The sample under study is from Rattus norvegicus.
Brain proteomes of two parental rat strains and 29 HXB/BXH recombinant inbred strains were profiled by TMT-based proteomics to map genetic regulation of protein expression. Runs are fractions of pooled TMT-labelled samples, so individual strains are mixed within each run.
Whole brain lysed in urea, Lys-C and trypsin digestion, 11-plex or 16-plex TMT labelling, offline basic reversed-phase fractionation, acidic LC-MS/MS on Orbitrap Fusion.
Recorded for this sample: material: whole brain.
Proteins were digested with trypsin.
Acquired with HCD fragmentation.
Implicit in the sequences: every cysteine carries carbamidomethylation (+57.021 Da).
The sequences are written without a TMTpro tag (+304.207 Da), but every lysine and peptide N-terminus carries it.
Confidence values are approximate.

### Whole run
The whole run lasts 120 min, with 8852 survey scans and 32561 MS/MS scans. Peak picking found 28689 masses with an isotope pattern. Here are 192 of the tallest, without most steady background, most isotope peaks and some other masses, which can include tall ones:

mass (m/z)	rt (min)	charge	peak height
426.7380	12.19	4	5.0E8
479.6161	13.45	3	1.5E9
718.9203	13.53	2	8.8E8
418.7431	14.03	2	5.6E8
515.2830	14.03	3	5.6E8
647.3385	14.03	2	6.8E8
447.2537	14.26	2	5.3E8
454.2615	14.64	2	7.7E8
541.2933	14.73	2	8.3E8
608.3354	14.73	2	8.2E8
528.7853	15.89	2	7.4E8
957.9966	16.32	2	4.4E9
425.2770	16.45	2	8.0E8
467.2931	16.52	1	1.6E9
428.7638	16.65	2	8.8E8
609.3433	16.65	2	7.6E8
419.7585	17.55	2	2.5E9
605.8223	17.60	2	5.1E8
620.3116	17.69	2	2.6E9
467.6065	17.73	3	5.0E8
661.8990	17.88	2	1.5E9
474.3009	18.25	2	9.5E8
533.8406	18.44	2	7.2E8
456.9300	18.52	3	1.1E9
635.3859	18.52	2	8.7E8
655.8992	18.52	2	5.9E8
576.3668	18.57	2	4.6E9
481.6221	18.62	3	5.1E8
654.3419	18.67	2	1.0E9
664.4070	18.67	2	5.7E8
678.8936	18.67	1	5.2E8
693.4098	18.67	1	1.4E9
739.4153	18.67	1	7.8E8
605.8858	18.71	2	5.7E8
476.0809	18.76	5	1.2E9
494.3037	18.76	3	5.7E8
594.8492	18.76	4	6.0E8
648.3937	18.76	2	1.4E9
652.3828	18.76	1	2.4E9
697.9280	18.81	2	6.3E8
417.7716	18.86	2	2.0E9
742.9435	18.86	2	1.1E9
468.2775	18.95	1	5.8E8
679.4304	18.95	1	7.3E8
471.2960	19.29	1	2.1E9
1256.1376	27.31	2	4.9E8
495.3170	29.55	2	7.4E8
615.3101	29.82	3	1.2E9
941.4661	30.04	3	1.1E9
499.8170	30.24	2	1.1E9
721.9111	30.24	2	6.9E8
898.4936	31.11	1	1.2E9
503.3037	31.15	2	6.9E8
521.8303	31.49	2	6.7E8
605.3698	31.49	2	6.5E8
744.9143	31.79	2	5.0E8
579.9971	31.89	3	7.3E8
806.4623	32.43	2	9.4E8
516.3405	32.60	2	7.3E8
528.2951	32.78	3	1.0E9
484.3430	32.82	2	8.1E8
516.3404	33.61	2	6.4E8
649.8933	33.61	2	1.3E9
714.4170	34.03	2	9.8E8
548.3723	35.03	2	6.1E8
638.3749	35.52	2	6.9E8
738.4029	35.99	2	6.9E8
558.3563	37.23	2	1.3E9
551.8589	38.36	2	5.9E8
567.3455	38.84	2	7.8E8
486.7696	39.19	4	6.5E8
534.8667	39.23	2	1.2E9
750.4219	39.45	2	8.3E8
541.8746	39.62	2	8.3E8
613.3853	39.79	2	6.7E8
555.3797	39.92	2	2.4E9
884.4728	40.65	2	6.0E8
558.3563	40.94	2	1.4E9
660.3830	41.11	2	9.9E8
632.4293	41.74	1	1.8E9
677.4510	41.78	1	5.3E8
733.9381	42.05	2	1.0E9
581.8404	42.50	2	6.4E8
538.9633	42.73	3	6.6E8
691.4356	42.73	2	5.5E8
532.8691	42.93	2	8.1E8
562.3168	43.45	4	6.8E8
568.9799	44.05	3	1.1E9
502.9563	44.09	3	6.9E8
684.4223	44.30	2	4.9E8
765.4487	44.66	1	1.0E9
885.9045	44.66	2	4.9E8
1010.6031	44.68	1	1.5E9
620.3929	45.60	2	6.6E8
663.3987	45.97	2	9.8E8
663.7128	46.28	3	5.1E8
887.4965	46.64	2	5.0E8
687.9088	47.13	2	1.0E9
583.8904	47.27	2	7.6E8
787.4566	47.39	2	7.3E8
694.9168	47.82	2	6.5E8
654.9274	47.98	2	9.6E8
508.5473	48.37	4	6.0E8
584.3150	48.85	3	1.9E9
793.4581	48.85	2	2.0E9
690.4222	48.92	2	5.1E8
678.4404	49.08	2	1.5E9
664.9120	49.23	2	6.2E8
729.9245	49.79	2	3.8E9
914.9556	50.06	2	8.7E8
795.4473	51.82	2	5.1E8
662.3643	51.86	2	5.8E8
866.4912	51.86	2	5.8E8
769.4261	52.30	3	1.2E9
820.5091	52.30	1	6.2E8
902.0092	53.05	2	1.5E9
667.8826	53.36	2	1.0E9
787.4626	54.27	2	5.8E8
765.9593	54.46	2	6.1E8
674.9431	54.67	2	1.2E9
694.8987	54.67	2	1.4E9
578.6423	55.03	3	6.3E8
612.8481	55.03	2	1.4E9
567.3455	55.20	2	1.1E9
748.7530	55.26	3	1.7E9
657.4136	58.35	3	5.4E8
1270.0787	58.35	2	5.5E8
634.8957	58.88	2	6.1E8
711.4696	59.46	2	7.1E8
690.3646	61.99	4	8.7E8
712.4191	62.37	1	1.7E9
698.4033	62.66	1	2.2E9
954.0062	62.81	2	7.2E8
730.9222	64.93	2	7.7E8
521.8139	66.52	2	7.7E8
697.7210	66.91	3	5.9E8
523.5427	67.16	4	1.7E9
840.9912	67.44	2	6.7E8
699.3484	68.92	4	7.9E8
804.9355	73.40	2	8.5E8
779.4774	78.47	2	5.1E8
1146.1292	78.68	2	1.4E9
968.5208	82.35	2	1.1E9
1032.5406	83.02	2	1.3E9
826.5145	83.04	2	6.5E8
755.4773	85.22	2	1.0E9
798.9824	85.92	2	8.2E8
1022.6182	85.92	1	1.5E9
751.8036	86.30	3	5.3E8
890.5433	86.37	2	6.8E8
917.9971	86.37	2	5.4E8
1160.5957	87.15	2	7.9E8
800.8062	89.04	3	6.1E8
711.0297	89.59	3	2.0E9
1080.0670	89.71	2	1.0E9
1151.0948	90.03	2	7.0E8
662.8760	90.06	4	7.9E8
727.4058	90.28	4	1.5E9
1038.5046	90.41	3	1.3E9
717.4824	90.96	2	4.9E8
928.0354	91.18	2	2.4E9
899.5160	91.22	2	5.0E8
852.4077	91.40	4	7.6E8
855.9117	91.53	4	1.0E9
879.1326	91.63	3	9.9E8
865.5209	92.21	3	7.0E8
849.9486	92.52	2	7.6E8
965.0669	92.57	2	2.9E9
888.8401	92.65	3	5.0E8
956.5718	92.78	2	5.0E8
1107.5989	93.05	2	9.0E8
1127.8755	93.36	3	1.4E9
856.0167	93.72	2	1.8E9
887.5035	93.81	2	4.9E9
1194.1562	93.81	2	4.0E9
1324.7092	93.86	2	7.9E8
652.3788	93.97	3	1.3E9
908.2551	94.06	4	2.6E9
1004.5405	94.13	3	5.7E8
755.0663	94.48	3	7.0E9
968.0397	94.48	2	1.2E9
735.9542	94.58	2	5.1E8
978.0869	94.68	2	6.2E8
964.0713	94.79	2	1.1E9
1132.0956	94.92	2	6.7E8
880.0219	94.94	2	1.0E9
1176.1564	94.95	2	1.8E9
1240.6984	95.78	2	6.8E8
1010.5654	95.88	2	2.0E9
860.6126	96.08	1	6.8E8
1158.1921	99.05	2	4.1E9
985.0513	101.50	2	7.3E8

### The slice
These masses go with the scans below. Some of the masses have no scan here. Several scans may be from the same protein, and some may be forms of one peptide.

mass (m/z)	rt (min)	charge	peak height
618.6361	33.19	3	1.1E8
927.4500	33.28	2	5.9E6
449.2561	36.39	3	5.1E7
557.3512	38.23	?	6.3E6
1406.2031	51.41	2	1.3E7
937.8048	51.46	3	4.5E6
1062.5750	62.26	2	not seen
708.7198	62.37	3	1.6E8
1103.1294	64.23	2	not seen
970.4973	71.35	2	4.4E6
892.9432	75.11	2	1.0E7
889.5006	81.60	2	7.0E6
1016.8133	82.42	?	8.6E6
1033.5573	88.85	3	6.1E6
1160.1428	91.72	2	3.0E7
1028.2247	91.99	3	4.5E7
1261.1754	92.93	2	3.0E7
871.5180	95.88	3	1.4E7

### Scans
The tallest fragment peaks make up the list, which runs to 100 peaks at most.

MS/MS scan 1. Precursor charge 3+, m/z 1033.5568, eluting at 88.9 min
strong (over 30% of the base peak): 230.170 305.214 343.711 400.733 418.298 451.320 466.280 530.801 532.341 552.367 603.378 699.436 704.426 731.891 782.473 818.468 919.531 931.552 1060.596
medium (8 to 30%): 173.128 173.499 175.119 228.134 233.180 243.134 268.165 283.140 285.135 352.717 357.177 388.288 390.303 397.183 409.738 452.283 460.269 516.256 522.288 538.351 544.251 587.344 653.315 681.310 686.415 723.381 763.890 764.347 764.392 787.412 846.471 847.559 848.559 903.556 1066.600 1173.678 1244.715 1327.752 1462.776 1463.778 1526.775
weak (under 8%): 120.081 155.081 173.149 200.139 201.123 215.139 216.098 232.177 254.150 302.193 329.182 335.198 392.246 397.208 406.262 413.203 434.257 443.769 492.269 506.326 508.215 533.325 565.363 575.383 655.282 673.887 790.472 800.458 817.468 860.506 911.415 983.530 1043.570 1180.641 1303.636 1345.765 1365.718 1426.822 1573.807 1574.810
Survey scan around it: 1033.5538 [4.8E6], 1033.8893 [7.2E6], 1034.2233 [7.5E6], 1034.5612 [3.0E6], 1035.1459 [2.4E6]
Proposed peptide: LNATNIELATVQPGQNFHM(+15.99)FTK (99%)
Fragment assignments:
451.320 → y1
552.367 → y2
699.436 → y3
846.471 → y4
983.530 → y5
492.269 → y5 2+
1526.775 → y10
763.890 → y10 2+
418.298 → b1
532.341 → b2
603.378 → b3
704.426 → b4
818.468 → b5
931.552 → b6
1060.596 → b7
1173.678 → b8
1244.715 → b9
1345.765 → b10
782.473 → y4-CH4SO
919.531 → y5-CH4SO
460.269 → y5-CH4SO 2+
1066.600 → y6-CH4SO
1180.641 → y7-CH4SO
1365.718 → y9-CH4SO
1462.776 → y10-CH4SO
731.891 → y10-CH4SO 2+
686.415 → b4-H2O
800.458 → b5-H2O
1043.570 → b7-NH3
1327.752 → b10-H2O
1426.822 → b11-H2O
390.303 → a1
575.383 → a3
790.472 → a5
903.556 → a6
155.081 → int(PG)
173.128 → int(TV-CO)
200.139 → int(NI-CO)
201.123 → int(TV)
215.139 → int(IE-CO)
216.098 → int(TN)
228.134 → int(NI)
243.134 → int(IE)
283.140 → int(QPG)
285.135 → int(FH)
329.182 → int(TNI)
357.177 → int(NIE)
397.183 → int(PGQN)
544.251 → int(PGQNF)
681.310 → int(PGQNFH)
120.081 → F immonium
305.214 → cleaved tag
764.392 → y10 2+ isotope
1463.778 → y10-CH4SO isotope

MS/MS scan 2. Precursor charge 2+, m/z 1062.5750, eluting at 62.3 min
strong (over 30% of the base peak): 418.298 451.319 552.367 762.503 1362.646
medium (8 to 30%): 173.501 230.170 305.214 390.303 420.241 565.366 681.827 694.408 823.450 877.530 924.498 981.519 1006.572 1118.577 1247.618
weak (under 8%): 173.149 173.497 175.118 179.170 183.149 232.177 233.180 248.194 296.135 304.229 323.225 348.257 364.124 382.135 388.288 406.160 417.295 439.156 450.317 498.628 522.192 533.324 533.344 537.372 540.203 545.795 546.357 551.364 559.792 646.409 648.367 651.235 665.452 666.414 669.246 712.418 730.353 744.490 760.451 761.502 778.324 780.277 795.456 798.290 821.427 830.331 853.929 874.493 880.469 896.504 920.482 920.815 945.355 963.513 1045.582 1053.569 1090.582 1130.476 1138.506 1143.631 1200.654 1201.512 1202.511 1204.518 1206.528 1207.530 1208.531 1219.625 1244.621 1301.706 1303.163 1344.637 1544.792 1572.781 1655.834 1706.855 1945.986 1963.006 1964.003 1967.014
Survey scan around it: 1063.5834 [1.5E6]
Proposed peptide: LFEETGHEDPITK (99%)
Fragment assignments:
451.319 → y1
552.367 → y2
665.452 → y3
762.503 → y4
877.530 → y5
1006.572 → y6
1143.631 → y7
1200.654 → y8
1301.706 → y9
1706.855 → y12
853.929 → y12 2+
418.298 → b1
565.366 → b2
694.408 → b3
823.450 → b4
924.498 → b5
981.519 → b6
1118.577 → b7
559.792 → b7 2+
1247.618 → b8
1362.646 → b9
681.827 → b9 2+
730.353 → b10 2+
1572.781 → b11
744.490 → y4-H2O
963.513 → b6-H2O
1344.637 → b9-H2O
1655.834 → b12-H2O
390.303 → a1
537.372 → a2
666.414 → a3
795.456 → a4
896.504 → a5
1090.582 → a7
1219.625 → a8
1544.792 → a11
1053.569 → precursor-H2O 2+
296.135 → int(TGH)
364.124 → int(HED-H2O)
382.135 → int(HED)
406.160 → int(FEE)
439.156 → int(GHED)
305.214 → cleaved tag

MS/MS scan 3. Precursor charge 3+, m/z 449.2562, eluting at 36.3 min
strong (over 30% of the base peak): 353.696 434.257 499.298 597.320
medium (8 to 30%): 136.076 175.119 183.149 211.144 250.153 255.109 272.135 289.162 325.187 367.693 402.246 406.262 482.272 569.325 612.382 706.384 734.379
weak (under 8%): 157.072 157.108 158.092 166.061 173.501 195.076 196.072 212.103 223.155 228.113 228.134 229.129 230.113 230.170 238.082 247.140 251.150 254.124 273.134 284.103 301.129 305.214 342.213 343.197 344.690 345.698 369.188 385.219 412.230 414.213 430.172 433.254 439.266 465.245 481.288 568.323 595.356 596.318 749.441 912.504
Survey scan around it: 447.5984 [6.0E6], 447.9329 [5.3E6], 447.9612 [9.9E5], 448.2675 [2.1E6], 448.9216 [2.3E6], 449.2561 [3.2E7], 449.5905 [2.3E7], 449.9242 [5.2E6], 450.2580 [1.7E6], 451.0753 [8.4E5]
Proposed peptide: EYHLPINR (99%)
Fragment assignments:
175.119 → y1
289.162 → y2
402.246 → y3
499.298 → y4
250.153 → y4 2+
612.382 → y5
749.441 → y6
912.504 → y7
434.257 → b1
597.320 → b2
734.379 → b3
367.693 → b3 2+
157.108 → y1-H2O
158.092 → y1-NH3
272.135 → y2-NH3
385.219 → y3-NH3
481.288 → y4-H2O
482.272 → y4-NH3
595.356 → y5-NH3
406.262 → a1
569.325 → a2
706.384 → a3
183.149 → int(LP-CO)
211.144 → int(LP)
223.155 → int(HL-CO)
228.134 → int(IN)
251.150 → int(HL)
273.134 → int(YH-CO)
301.129 → int(YH)
325.187 → int(PIN)
414.213 → int(YHL)
136.076 → Y immonium
305.214 → cleaved tag

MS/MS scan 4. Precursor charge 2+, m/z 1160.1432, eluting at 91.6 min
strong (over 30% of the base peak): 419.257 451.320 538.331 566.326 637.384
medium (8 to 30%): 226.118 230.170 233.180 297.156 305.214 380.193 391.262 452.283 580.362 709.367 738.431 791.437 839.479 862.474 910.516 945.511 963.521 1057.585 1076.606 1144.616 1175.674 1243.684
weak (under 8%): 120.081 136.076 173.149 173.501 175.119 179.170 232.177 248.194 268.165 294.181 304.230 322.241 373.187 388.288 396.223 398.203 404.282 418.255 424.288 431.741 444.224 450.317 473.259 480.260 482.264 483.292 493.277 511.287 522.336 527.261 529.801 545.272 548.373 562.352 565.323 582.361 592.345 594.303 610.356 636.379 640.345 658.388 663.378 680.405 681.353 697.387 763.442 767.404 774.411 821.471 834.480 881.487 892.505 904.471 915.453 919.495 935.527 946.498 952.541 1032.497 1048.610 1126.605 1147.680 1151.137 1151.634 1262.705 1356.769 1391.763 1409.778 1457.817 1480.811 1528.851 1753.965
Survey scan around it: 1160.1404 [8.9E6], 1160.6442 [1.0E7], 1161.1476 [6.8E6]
Proposed peptide: NFPQATLVSFATTGEK (99%)
Fragment assignments:
451.320 → y1
580.362 → y2
637.384 → y3
738.431 → y4
839.479 → y5
910.516 → y6
1057.585 → y7
1144.616 → y8
1243.684 → y9
1356.769 → y10
1457.817 → y11
1528.851 → y12
1753.965 → y14
419.257 → b1
566.326 → b2
663.378 → b3
791.437 → b4
862.474 → b5
963.521 → b6
1076.606 → b7
1175.674 → b8
1262.705 → b9
1409.778 → b10
1480.811 → b11
562.352 → y2-H2O
821.471 → y5-H2O
892.505 → y6-H2O
1126.605 → y8-H2O
774.411 → b4-NH3
945.511 → b6-H2O
946.498 → b6-NH3
1391.763 → b10-H2O
391.262 → a1
538.331 → a2
763.442 → a4
834.480 → a5
935.527 → a6
1048.610 → a7
1147.680 → a8
1151.137 → precursor-H2O 2+
1151.634 → precursor-NH3 2+
226.118 → int(PQ)
297.156 → int(PQA)
373.187 → int(FPQ)
398.203 → int(PQAT)
444.224 → int(FPQA)
511.287 → int(PQATL)
610.356 → int(PQATLV)
120.081 → F immonium
305.214 → cleaved tag

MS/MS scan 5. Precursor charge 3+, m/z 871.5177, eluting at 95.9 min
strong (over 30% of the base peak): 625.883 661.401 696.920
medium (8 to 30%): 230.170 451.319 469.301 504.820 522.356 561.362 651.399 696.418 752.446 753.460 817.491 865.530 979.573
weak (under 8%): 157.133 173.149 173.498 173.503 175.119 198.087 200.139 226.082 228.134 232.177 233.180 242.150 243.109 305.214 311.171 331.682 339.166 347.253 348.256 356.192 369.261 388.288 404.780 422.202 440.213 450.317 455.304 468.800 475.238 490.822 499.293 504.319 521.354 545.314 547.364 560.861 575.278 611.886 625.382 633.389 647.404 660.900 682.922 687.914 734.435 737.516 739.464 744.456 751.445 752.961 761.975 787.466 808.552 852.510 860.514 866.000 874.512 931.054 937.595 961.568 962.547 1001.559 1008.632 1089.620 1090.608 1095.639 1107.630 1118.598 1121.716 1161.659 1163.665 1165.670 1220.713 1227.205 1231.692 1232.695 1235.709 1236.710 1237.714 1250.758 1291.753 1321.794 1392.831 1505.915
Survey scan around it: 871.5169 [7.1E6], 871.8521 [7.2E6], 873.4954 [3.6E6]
Proposed peptide: KAEALEAAIQNLTEAK (99%)
Fragment assignments:
451.319 → y1
522.356 → y2
651.399 → y3
752.446 → y4
865.530 → y5
979.573 → y6
1107.630 → y7
1220.713 → y8
1291.753 → y9
737.516 → b1
369.261 → b1 2+
808.552 → b2
404.780 → b2 2+
937.595 → b3
469.301 → b3 2+
1008.632 → b4
504.820 → b4 2+
1121.716 → b5
561.362 → b5 2+
1250.758 → b6
625.883 → b6 2+
1321.794 → b7
661.401 → b7 2+
1392.831 → b8
696.920 → b8 2+
1505.915 → b9
753.460 → b9 2+
817.491 → b10 2+
874.512 → b11 2+
931.054 → b12 2+
633.389 → y3-H2O
734.435 → y4-H2O
961.568 → y6-H2O
962.547 → y6-NH3
1089.620 → y7-H2O
1090.608 → y7-NH3
545.314 → y7-H2O 2+
687.914 → b8-H2O 2+
744.456 → b9-H2O 2+
866.000 → b11-NH3 2+
200.139 → int(NL-CO)
228.134 → int(NL)
242.150 → int(IQ)
243.109 → int(QN)
356.192 → int(IQN)
305.214 → cleaved tag

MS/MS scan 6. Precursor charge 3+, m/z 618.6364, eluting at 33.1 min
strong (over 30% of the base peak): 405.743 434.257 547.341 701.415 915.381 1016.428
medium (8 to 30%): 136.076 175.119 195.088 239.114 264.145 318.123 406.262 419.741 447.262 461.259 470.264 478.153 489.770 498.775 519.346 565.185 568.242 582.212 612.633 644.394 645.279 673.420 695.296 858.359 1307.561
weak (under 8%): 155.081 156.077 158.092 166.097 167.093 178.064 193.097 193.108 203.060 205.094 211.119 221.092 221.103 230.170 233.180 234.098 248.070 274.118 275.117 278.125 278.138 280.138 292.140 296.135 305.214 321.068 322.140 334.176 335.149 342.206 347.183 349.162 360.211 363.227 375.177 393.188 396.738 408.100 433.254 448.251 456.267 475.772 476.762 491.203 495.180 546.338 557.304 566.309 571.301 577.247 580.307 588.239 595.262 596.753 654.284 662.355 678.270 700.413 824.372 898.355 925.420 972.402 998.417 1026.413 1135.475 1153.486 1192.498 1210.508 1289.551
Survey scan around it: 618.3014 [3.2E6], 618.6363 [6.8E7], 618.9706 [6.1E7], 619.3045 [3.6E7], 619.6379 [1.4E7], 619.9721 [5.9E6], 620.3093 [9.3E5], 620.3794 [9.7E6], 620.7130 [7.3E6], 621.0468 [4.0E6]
Proposed peptide: ELPGHTGYLSCCR (99%)
Fragment assignments:
175.119 → y1
335.149 → y2
495.180 → y3
582.212 → y4
695.296 → y5
858.359 → y6
915.381 → y7
1016.428 → y8
1153.486 → y9
577.247 → y9 2+
1210.508 → y10
1307.561 → y11
654.284 → y11 2+
434.257 → b1
547.341 → b2
644.394 → b3
701.415 → b4
419.741 → b5 2+
470.264 → b6 2+
498.775 → b7 2+
580.307 → b8 2+
158.092 → y1-NH3
318.123 → y2-NH3
478.153 → y3-NH3
565.185 → y4-NH3
678.270 → y5-NH3
898.355 → y7-NH3
998.417 → y8-H2O
1135.475 → y9-H2O
568.242 → y9-H2O 2+
1192.498 → y10-H2O
596.753 → y10-H2O 2+
1289.551 → y11-H2O
645.279 → y11-H2O 2+
461.259 → b6-H2O 2+
489.770 → b7-H2O 2+
571.301 → b8-H2O 2+
406.262 → a1
519.346 → a2
673.420 → a4
612.633 → precursor-H2O 3+
155.081 → int(PG)
167.093 → int(GH-CO)
193.097 → int(GY-CO)
195.088 → int(GH)
211.119 → int(HT-CO)
221.092 → int(GY)
221.103 → int(HT-H2O)
239.114 → int(HT)
248.070 → int(SC)
278.125 → int(GHT-H2O)
292.140 → int(PGH)
296.135 → int(GHT)
321.068 → int(CC)
322.140 → int(TGY)
334.176 → int(GYL)
393.188 → int(PGHT)
408.100 → int(SCC)
136.076 → Y immonium
305.214 → cleaved tag

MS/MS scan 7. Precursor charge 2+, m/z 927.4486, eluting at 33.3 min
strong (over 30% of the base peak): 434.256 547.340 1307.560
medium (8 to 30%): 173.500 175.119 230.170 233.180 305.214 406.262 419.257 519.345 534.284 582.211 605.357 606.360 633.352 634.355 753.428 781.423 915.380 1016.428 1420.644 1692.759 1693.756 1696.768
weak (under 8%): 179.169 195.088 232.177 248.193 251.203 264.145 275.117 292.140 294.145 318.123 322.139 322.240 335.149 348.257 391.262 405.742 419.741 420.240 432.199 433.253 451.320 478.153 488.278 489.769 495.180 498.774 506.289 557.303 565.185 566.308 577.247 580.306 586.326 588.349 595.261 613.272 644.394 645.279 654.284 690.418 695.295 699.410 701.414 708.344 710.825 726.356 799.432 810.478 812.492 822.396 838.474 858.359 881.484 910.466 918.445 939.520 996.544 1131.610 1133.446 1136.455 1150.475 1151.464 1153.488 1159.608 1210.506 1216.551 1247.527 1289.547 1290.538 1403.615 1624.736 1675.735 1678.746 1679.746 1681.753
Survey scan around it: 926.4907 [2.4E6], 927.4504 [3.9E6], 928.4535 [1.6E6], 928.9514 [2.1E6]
The same neutral mass as scan 6, in a different charge state and at about the same time. The peaks in common include that scan's y6, y7, y8, y9, y9 2+, y10, y11 and y11 2+.
Proposed peptide: ELPGHTGYLSCCR (99%)
Fragment assignments:
175.119 → y1
335.149 → y2
495.180 → y3
582.211 → y4
695.295 → y5
858.359 → y6
915.380 → y7
1016.428 → y8
1153.488 → y9
577.247 → y9 2+
1210.506 → y10
1307.560 → y11
654.284 → y11 2+
1420.644 → y12
710.825 → y12 2+
434.256 → b1
547.340 → b2
644.394 → b3
701.414 → b4
838.474 → b5
939.520 → b6
996.544 → b7
498.774 → b7 2+
1159.608 → b8
580.306 → b8 2+
318.123 → y2-NH3
478.153 → y3-NH3
565.185 → y4-NH3
1136.455 → y9-NH3
1289.547 → y11-H2O
1290.538 → y11-NH3
645.279 → y11-H2O 2+
1403.615 → y12-NH3
489.769 → b7-H2O 2+
406.262 → a1
519.345 → a2
810.478 → a5
1131.610 → a8
918.445 → precursor-H2O 2+
195.088 → int(GH)
292.140 → int(PGH)
322.139 → int(TGY)
613.272 → int(PGHTGY)
305.214 → cleaved tag

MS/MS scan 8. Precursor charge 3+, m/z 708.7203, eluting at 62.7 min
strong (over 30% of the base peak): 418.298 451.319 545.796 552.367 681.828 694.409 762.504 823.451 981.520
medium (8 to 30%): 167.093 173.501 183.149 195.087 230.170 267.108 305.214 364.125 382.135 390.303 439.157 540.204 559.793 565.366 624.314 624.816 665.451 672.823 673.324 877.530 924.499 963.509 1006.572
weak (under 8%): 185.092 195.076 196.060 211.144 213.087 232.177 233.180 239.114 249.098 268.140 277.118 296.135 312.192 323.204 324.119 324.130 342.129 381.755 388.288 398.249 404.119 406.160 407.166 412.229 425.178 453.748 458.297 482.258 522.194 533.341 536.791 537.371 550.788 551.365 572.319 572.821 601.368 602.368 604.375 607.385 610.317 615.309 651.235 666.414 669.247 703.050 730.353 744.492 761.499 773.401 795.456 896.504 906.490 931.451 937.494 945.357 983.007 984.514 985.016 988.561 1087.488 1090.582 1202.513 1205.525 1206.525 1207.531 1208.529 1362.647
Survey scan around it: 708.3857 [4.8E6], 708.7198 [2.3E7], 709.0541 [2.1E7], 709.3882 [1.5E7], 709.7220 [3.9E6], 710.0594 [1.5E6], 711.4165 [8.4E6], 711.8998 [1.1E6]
The same neutral mass as scan 2, at another charge and at about the same time. The peaks in common include that scan's b9 2+, b10 2+, y1, y2, y3, y4, y5 and y6.
Proposed peptide: LFEETGHEDPITK (99%)
Fragment assignments:
451.319 → y1
552.367 → y2
665.451 → y3
762.504 → y4
381.755 → y4 2+
877.530 → y5
1006.572 → y6
572.319 → y7 2+
418.298 → b1
565.366 → b2
694.409 → b3
823.451 → b4
924.499 → b5
981.520 → b6
559.793 → b7 2+
624.314 → b8 2+
1362.647 → b9
681.828 → b9 2+
730.353 → b10 2+
744.492 → y4-H2O
988.561 → y6-H2O
906.490 → b5-H2O
963.509 → b6-H2O
550.788 → b7-H2O 2+
615.309 → b8-H2O 2+
672.823 → b9-H2O 2+
390.303 → a1
537.371 → a2
666.414 → a3
795.456 → a4
896.504 → a5
703.050 → precursor-NH3 3+
167.093 → int(GH-CO)
183.149 → int(PI-CO)
185.092 → int(DP-CO)
195.087 → int(GH)
211.144 → int(PI)
213.087 → int(DP)
239.114 → int(HE-CO)
249.098 → int(HE-H2O)
267.108 → int(HE)
277.118 → int(FE)
296.135 → int(TGH)
312.192 → int(PIT)
324.119 → int(EDP-H2O)
324.130 → int(GHE)
342.129 → int(EDP)
364.125 → int(HED-H2O)
382.135 → int(HED)
406.160 → int(FEE)
425.178 → int(ETGH)
439.157 → int(GHED)
305.214 → cleaved tag
572.821 → y7 2+ isotope
624.816 → b8 2+ isotope
673.324 → b9-H2O 2+ isotope

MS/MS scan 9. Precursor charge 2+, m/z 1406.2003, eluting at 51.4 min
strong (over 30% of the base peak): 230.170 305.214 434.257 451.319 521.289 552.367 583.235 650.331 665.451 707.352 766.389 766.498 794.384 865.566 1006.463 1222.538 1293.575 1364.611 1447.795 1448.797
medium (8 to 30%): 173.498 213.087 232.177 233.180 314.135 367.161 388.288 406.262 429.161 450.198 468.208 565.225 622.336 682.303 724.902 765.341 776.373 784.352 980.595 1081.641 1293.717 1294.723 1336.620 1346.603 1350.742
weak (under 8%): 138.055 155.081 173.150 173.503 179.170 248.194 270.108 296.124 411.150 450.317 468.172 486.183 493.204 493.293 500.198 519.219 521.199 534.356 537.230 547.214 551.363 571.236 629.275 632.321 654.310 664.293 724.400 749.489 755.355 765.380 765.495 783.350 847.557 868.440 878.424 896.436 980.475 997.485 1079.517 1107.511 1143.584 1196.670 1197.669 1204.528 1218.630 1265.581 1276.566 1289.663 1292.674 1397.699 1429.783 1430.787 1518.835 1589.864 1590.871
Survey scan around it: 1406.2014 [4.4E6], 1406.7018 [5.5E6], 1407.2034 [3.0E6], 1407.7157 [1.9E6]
Proposed peptide: ESEGSPDTDAAPGPDTDVTLTK (99%)
Fragment assignments:
451.319 → y1
552.367 → y2
665.451 → y3
766.498 → y4
865.566 → y5
980.595 → y6
1081.641 → y7
1196.670 → y8
1293.717 → y9
1350.742 → y10
1447.795 → y11
724.400 → y11 2+
1518.835 → y12
1589.864 → y13
434.257 → b1
521.289 → b2
650.331 → b3
707.352 → b4
794.384 → b5
1006.463 → b7
1107.511 → b8
1222.538 → b9
1293.575 → b10
1364.611 → b11
534.356 → y2-H2O
847.557 → y5-H2O
1429.783 → y11-H2O
632.321 → b3-H2O
776.373 → b5-H2O
1204.528 → b9-H2O
1346.603 → b11-H2O
406.262 → a1
493.293 → a2
622.336 → a3
766.389 → a5
1079.517 → a8
1265.581 → a10
1336.620 → a11
1397.699 → precursor-NH3 2+
155.081 → int(PG)
213.087 → int(PD)
270.108 → int(GPD)
296.124 → int(PDT-H2O)
314.135 → int(PDT)
367.161 → int(PGPD)
429.161 → int(PDTD)
468.208 → int(PGPDT)
500.198 → int(PDTDA)
571.236 → int(PDTDAA)
583.235 → int(PGPDTD)
629.275 → int(PDTDVT)
305.214 → cleaved tag
724.902 → y11 2+ isotope
1197.669 → y8 isotope
1294.723 → y9 isotope
1430.787 → y11-H2O isotope
1448.797 → y11 isotope
1590.871 → y13 isotope

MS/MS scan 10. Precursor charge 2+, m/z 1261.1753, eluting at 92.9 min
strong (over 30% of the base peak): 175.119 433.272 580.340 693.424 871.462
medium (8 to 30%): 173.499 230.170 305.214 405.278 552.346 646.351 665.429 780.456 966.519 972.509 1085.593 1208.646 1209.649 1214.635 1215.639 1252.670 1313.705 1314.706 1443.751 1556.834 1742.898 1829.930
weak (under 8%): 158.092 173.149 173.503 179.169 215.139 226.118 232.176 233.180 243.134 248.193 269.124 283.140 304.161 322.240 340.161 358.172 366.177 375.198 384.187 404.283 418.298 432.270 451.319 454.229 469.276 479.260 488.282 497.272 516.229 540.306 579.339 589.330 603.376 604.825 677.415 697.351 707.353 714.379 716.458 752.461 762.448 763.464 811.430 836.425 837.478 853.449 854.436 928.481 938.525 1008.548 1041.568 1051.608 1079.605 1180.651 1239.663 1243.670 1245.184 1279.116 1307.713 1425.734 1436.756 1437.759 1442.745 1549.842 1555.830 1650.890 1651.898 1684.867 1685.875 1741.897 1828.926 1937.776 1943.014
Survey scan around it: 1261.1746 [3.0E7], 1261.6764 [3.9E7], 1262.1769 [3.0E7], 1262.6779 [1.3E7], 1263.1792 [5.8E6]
Proposed peptide: QFLSGELEVELTPQGTLAER (99%)
Fragment assignments:
175.119 → y1
304.161 → y2
375.198 → y3
488.282 → y4
589.330 → y5
646.351 → y6
871.462 → y8
972.509 → y9
1085.593 → y10
1214.635 → y11
1313.705 → y12
1442.745 → y13
1555.830 → y14
1684.867 → y15
1741.897 → y16
1828.926 → y17
433.272 → b1
580.340 → b2
693.424 → b3
780.456 → b4
837.478 → b5
966.519 → b6
1079.605 → b7
1208.646 → b8
1307.713 → b9
1436.756 → b10
1549.842 → b11
1650.890 → b12
158.092 → y1-NH3
358.172 → y3-NH3
853.449 → y8-H2O
854.436 → y8-NH3
762.448 → b4-H2O
405.278 → a1
552.346 → a2
665.429 → a3
752.461 → a4
938.525 → a6
1051.608 → a7
1180.651 → a8
1252.670 → precursor-NH3 2+
215.139 → int(LT)
226.118 → int(PQ)
243.134 → int(EL)
283.140 → int(PQG)
384.187 → int(TPQG)
497.272 → int(PQGTL)
305.214 → cleaved tag
1209.649 → b8 isotope
1215.639 → y11 isotope
1314.706 → y12 isotope
1437.759 → b10 isotope
1443.751 → y13 isotope
1556.834 → y14 isotope
1651.898 → b12 isotope
1685.875 → y15 isotope

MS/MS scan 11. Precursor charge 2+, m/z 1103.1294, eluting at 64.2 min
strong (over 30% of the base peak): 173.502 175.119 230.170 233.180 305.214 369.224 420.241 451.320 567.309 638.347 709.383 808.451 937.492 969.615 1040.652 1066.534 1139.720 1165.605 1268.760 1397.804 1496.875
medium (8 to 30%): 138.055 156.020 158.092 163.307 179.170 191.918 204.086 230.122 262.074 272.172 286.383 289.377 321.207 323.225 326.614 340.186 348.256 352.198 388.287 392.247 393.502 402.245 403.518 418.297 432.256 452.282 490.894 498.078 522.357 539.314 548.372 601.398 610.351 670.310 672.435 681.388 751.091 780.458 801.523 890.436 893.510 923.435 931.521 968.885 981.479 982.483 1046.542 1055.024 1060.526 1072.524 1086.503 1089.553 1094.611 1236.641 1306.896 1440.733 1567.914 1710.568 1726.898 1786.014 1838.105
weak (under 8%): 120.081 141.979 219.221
Proposed peptide: DFAAVEEVAPAKPPR (99%)
Fragment assignments:
175.119 → y1
272.172 → y2
369.224 → y3
801.523 → y4
969.615 → y6
1040.652 → y7
1139.720 → y8
1268.760 → y9
1397.804 → y10
1496.875 → y11
1567.914 → y12
1786.014 → y14
893.510 → y14 2+
420.241 → b1
567.309 → b2
638.347 → b3
709.383 → b4
808.451 → b5
937.492 → b6
1066.534 → b7
1165.605 → b8
1236.641 → b9
158.092 → y1-NH3
352.198 → y3-NH3
392.247 → a1
539.314 → a2
610.351 → a3
681.388 → a4
780.458 → a5
1094.611 → precursor-NH3 2+
601.398 → int(PAK)
672.435 → int(APAK)
120.081 → F immonium
305.214 → cleaved tag

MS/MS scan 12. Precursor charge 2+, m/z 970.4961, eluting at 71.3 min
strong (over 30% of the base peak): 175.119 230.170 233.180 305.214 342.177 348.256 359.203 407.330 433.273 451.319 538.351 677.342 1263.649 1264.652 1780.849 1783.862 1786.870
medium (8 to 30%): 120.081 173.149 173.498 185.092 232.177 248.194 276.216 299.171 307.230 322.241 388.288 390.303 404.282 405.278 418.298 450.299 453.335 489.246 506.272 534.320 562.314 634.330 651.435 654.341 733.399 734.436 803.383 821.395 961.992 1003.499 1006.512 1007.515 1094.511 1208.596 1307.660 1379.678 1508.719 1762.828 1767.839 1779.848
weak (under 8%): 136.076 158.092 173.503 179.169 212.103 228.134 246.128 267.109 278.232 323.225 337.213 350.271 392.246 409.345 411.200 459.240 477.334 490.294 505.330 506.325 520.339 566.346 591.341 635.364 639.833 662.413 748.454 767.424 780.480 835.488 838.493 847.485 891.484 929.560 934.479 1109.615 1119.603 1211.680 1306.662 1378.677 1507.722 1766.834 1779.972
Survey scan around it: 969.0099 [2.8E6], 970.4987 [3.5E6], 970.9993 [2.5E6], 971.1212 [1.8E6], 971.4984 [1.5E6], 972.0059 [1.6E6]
Proposed peptide: QEDGSLCLVQFPSR (99%)
Fragment assignments:
175.119 → y1
359.203 → y3
506.272 → y4
634.330 → y5
733.399 → y6
1006.512 → y8
1119.603 → y9
1263.649 → y11
1378.677 → y12
1507.722 → y13
433.273 → b1
562.314 → b2
677.342 → b3
821.395 → b5
934.479 → b6
1094.511 → b7
1306.662 → b9
158.092 → y1-NH3
342.177 → y3-NH3
489.246 → y4-NH3
803.383 → b5-H2O
405.278 → a1
534.320 → a2
120.081 → F immonium
305.214 → cleaved tag
1007.515 → y8 isotope

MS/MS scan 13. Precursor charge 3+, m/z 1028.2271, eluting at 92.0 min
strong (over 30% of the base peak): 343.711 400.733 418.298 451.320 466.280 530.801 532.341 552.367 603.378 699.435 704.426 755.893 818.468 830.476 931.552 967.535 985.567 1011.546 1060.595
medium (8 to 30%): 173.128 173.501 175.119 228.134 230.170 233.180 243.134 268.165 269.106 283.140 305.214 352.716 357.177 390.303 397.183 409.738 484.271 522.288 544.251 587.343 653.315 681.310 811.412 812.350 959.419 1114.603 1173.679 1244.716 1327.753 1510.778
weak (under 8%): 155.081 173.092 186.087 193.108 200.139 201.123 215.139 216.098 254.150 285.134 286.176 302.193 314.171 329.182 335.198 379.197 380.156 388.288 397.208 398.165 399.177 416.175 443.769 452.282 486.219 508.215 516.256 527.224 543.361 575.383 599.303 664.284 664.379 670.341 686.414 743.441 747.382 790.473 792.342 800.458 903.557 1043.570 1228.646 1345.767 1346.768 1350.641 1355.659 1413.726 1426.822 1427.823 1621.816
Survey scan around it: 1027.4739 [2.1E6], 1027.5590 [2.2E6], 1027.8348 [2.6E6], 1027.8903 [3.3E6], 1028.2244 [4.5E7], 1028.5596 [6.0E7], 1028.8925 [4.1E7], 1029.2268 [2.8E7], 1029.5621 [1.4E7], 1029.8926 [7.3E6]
Against scan 1, this peptide measures about 15.99 Da lighter. The peaks in common include that scan's b6, b7, b8, b9, b10, y1, y2 and y3. Moved by the same mass, divided by the ion's charge: scan 1's y4 to 830.476, y5 to 967.535, y5 2+ to 484.271, y10 to 1510.778, y10 2+ to 755.893.
Proposed peptide: LNATNIELATVQPGQNFHMFTK (99%)
Fragment assignments:
451.320 → y1
552.367 → y2
699.435 → y3
830.476 → y4
967.535 → y5
484.271 → y5 2+
1114.603 → y6
1228.646 → y7
1413.726 → y9
1510.778 → y10
755.893 → y10 2+
418.298 → b1
532.341 → b2
603.378 → b3
704.426 → b4
818.468 → b5
931.552 → b6
1060.595 → b7
1173.679 → b8
1244.716 → b9
1345.767 → b10
670.341 → y8-NH3 2+
747.382 → y10-NH3 2+
1621.816 → y11-NH3
811.412 → y11-NH3 2+
686.414 → b4-H2O
800.458 → b5-H2O
1043.570 → b7-NH3
1327.753 → b10-H2O
1426.822 → b11-H2O
390.303 → a1
575.383 → a3
790.473 → a5
903.557 → a6
155.081 → int(PG)
173.092 → int(AT)
173.128 → int(TV-CO)
186.087 → int(NA)
200.139 → int(NI-CO)
201.123 → int(TV)
215.139 → int(IE-CO)
216.098 → int(TN)
228.134 → int(NI)
243.134 → int(IE)
268.165 → int(LAT-H2O)
269.106 → int(HM)
283.140 → int(QPG)
285.134 → int(FH)
286.176 → int(LAT)
314.171 → int(ELA)
329.182 → int(TNI)
357.177 → int(NIE)
397.183 → int(PGQN)
399.177 → int(NFH)
416.175 → int(FHM)
544.251 → int(PGQNF)
681.310 → int(PGQNFH)
305.214 → cleaved tag
1346.768 → b10 isotope
1427.823 → b11-H2O isotope

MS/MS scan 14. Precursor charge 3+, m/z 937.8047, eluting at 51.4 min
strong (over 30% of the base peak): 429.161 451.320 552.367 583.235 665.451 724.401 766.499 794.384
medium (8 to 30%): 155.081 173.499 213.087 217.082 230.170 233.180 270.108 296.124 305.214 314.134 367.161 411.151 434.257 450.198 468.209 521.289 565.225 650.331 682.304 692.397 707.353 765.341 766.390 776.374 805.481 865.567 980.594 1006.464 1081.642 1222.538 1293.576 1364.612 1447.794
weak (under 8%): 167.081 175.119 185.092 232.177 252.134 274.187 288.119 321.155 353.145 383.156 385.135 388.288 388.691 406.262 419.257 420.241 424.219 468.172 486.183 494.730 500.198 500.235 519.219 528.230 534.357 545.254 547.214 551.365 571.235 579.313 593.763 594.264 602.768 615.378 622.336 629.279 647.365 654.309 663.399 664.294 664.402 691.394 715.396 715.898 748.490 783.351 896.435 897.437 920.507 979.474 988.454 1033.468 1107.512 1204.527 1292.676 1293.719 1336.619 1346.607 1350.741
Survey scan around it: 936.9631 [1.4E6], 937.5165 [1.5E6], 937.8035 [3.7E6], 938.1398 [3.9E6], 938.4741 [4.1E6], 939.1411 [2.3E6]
Same neutral mass as scan 9, in a different charge state and at about the same time. Recurring here: that scan's y4, y5, y6, y7, y9, y10, y11 and y11 2+.
Proposed peptide: ESEGSPDTDAAPGPDTDVTLTK (99%)
Fragment assignments:
451.320 → y1
552.367 → y2
665.451 → y3
766.499 → y4
865.567 → y5
980.594 → y6
1081.642 → y7
1293.719 → y9
647.365 → y9 2+
1350.741 → y10
1447.794 → y11
724.401 → y11 2+
434.257 → b1
521.289 → b2
650.331 → b3
707.353 → b4
794.384 → b5
1006.464 → b7
1107.512 → b8
1222.538 → b9
1293.576 → b10
1364.612 → b11
534.357 → y2-H2O
748.490 → y4-H2O
715.396 → y11-H2O 2+
776.374 → b5-H2O
988.454 → b7-H2O
1204.527 → b9-H2O
1346.607 → b11-H2O
406.262 → a1
622.336 → a3
766.390 → a5
1336.619 → a11
155.081 → int(PG)
167.081 → int(SP-H2O)
185.092 → int(SP)
213.087 → int(PD)
217.082 → int(SE)
252.134 → int(PGP)
270.108 → int(GPD)
288.119 → int(TDA)
296.124 → int(PDT-H2O)
314.134 → int(PDT)
367.161 → int(PGPD)
429.161 → int(PDTD)
468.209 → int(PGPDT)
500.198 → int(PDTDA)
528.230 → int(PDTDV)
571.235 → int(PDTDAA)
583.235 → int(PGPDTD)
629.279 → int(PDTDVT)
305.214 → cleaved tag
715.898 → y11-H2O 2+ isotope

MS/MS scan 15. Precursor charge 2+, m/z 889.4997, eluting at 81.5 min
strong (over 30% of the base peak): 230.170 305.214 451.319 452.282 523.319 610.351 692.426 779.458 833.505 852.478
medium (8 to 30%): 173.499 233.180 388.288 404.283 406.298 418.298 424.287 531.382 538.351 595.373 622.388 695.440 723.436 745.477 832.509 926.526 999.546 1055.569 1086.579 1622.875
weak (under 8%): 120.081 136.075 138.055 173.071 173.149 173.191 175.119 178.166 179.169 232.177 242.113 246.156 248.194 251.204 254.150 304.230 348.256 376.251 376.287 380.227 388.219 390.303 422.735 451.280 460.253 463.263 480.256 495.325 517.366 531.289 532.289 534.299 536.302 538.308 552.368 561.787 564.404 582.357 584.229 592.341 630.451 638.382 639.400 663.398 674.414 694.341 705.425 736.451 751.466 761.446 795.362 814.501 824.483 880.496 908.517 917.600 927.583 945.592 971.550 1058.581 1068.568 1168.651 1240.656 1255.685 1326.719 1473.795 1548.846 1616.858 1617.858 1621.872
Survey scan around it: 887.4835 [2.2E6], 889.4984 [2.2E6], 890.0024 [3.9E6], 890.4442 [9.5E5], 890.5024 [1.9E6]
Proposed peptide: FASLEFSPGSK (99%)
Fragment assignments:
451.319 → y1
538.351 → y2
595.373 → y3
692.426 → y4
779.458 → y5
926.526 → y6
1055.569 → y7
1168.651 → y8
1255.685 → y9
1326.719 → y10
452.282 → b1
523.319 → b2
610.351 → b3
723.436 → b4
852.478 → b5
999.546 → b6
1086.579 → b7
1240.656 → b9
674.414 → y4-H2O
761.446 → y5-H2O
908.517 → y6-H2O
592.341 → b3-H2O
705.425 → b4-H2O
1068.568 → b7-H2O
424.287 → a1
495.325 → a2
582.357 → a3
695.440 → a4
824.483 → a5
971.550 → a6
1058.581 → a7
880.496 → precursor-H2O 2+
242.113 → int(SPG)
120.081 → F immonium
305.214 → cleaved tag

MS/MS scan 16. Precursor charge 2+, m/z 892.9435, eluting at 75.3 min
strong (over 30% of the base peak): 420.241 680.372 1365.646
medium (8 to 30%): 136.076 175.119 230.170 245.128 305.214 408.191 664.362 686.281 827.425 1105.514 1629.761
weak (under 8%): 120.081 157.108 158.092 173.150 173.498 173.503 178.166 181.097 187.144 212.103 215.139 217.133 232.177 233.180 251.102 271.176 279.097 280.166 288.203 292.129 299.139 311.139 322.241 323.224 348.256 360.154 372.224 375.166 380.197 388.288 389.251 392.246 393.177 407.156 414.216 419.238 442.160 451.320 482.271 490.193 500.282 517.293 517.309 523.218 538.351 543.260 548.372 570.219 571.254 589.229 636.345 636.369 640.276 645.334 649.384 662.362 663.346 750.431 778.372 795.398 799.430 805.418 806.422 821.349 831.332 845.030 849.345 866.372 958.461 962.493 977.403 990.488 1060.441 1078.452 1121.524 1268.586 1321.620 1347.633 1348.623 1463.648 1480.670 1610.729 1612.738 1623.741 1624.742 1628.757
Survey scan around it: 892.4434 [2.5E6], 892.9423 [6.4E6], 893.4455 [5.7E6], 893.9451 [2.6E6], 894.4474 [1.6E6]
Proposed peptide: DPFYYDYQTLR (99%)
Fragment assignments:
175.119 → y1
288.203 → y2
389.251 → y3
517.309 → y4
680.372 → y5
795.398 → y6
958.461 → y7
1121.524 → y8
1365.646 → y10
420.241 → b1
517.293 → b2
664.362 → b3
827.425 → b4
990.488 → b5
1105.514 → b6
1268.586 → b7
157.108 → y1-H2O
158.092 → y1-NH3
271.176 → y2-NH3
372.224 → y3-NH3
500.282 → y4-NH3
662.362 → y5-H2O
663.346 → y5-NH3
778.372 → y6-NH3
1347.633 → y10-H2O
1348.623 → y10-NH3
1480.670 → b9-NH3
392.246 → a1
636.369 → a3
799.430 → a4
962.493 → a5
187.144 → int(TL-CO)
215.139 → int(TL)
217.133 → int(PF-CO)
245.128 → int(PF)
251.102 → int(YD-CO)
279.097 → int(YD)
292.129 → int(YQ)
311.139 → int(FY)
375.166 → int(YQT-H2O)
393.177 → int(YQT)
407.156 → int(DYQ)
408.191 → int(PFY)
442.160 → int(YYD)
570.219 → int(YDYQ)
571.254 → int(PFYY)
589.229 → int(FYYD)
686.281 → int(PFYYD)
849.345 → int(PFYYDY)
120.081 → F immonium
136.076 → Y immonium
305.214 → cleaved tag

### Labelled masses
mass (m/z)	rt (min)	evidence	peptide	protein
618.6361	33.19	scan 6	ELPGHTGYLSCCR	Gnb2 (or a close relative)
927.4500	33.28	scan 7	ELPGHTGYLSCCR	Gnb2 (or a close relative)
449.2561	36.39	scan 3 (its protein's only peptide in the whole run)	EYHLPINR	Galm (rests on one peptide)
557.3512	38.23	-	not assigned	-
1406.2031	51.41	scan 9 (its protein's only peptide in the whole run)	ESEGSPDTDAAPGPDTDVTLTK	Map4 (rests on one peptide)
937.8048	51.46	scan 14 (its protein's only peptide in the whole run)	ESEGSPDTDAAPGPDTDVTLTK	Map4 (rests on one peptide)
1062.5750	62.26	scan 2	LFEETGHEDPITK	Prepl
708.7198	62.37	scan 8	LFEETGHEDPITK	Prepl
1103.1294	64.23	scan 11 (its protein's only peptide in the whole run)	DFAAVEEVAPAKPPR	Wdr44 (rests on one peptide)
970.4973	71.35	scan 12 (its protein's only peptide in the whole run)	QEDGSLCLVQFPSR	Srp19 (rests on one peptide)
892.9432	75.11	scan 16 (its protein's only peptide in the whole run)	DPFYYDYQTLR	Fxyd6 (rests on one peptide)
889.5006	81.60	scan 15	FASLEFSPGSK	Emc1
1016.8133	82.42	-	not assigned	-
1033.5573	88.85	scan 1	LNATNIELATVQPGQNFHM(+15.99)FTK	Psma5
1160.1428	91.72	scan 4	NFPQATLVSFATTGEK	Emc1
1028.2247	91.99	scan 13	LNATNIELATVQPGQNFHMFTK	Psma5
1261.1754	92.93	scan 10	QFLSGELEVELTPQGTLAER	Oxct1
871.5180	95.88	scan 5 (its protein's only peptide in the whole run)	KAEALEAAIQNLTEAK	Anapc5 (rests on one peptide)

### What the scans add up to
- Scans 4 and 15: 2 peptides of ER membrane protein complex subunit 1 (Emc1, A0A8I5ZYA8). These scans cover residues 42-52 and 315-330 of its 996 residues.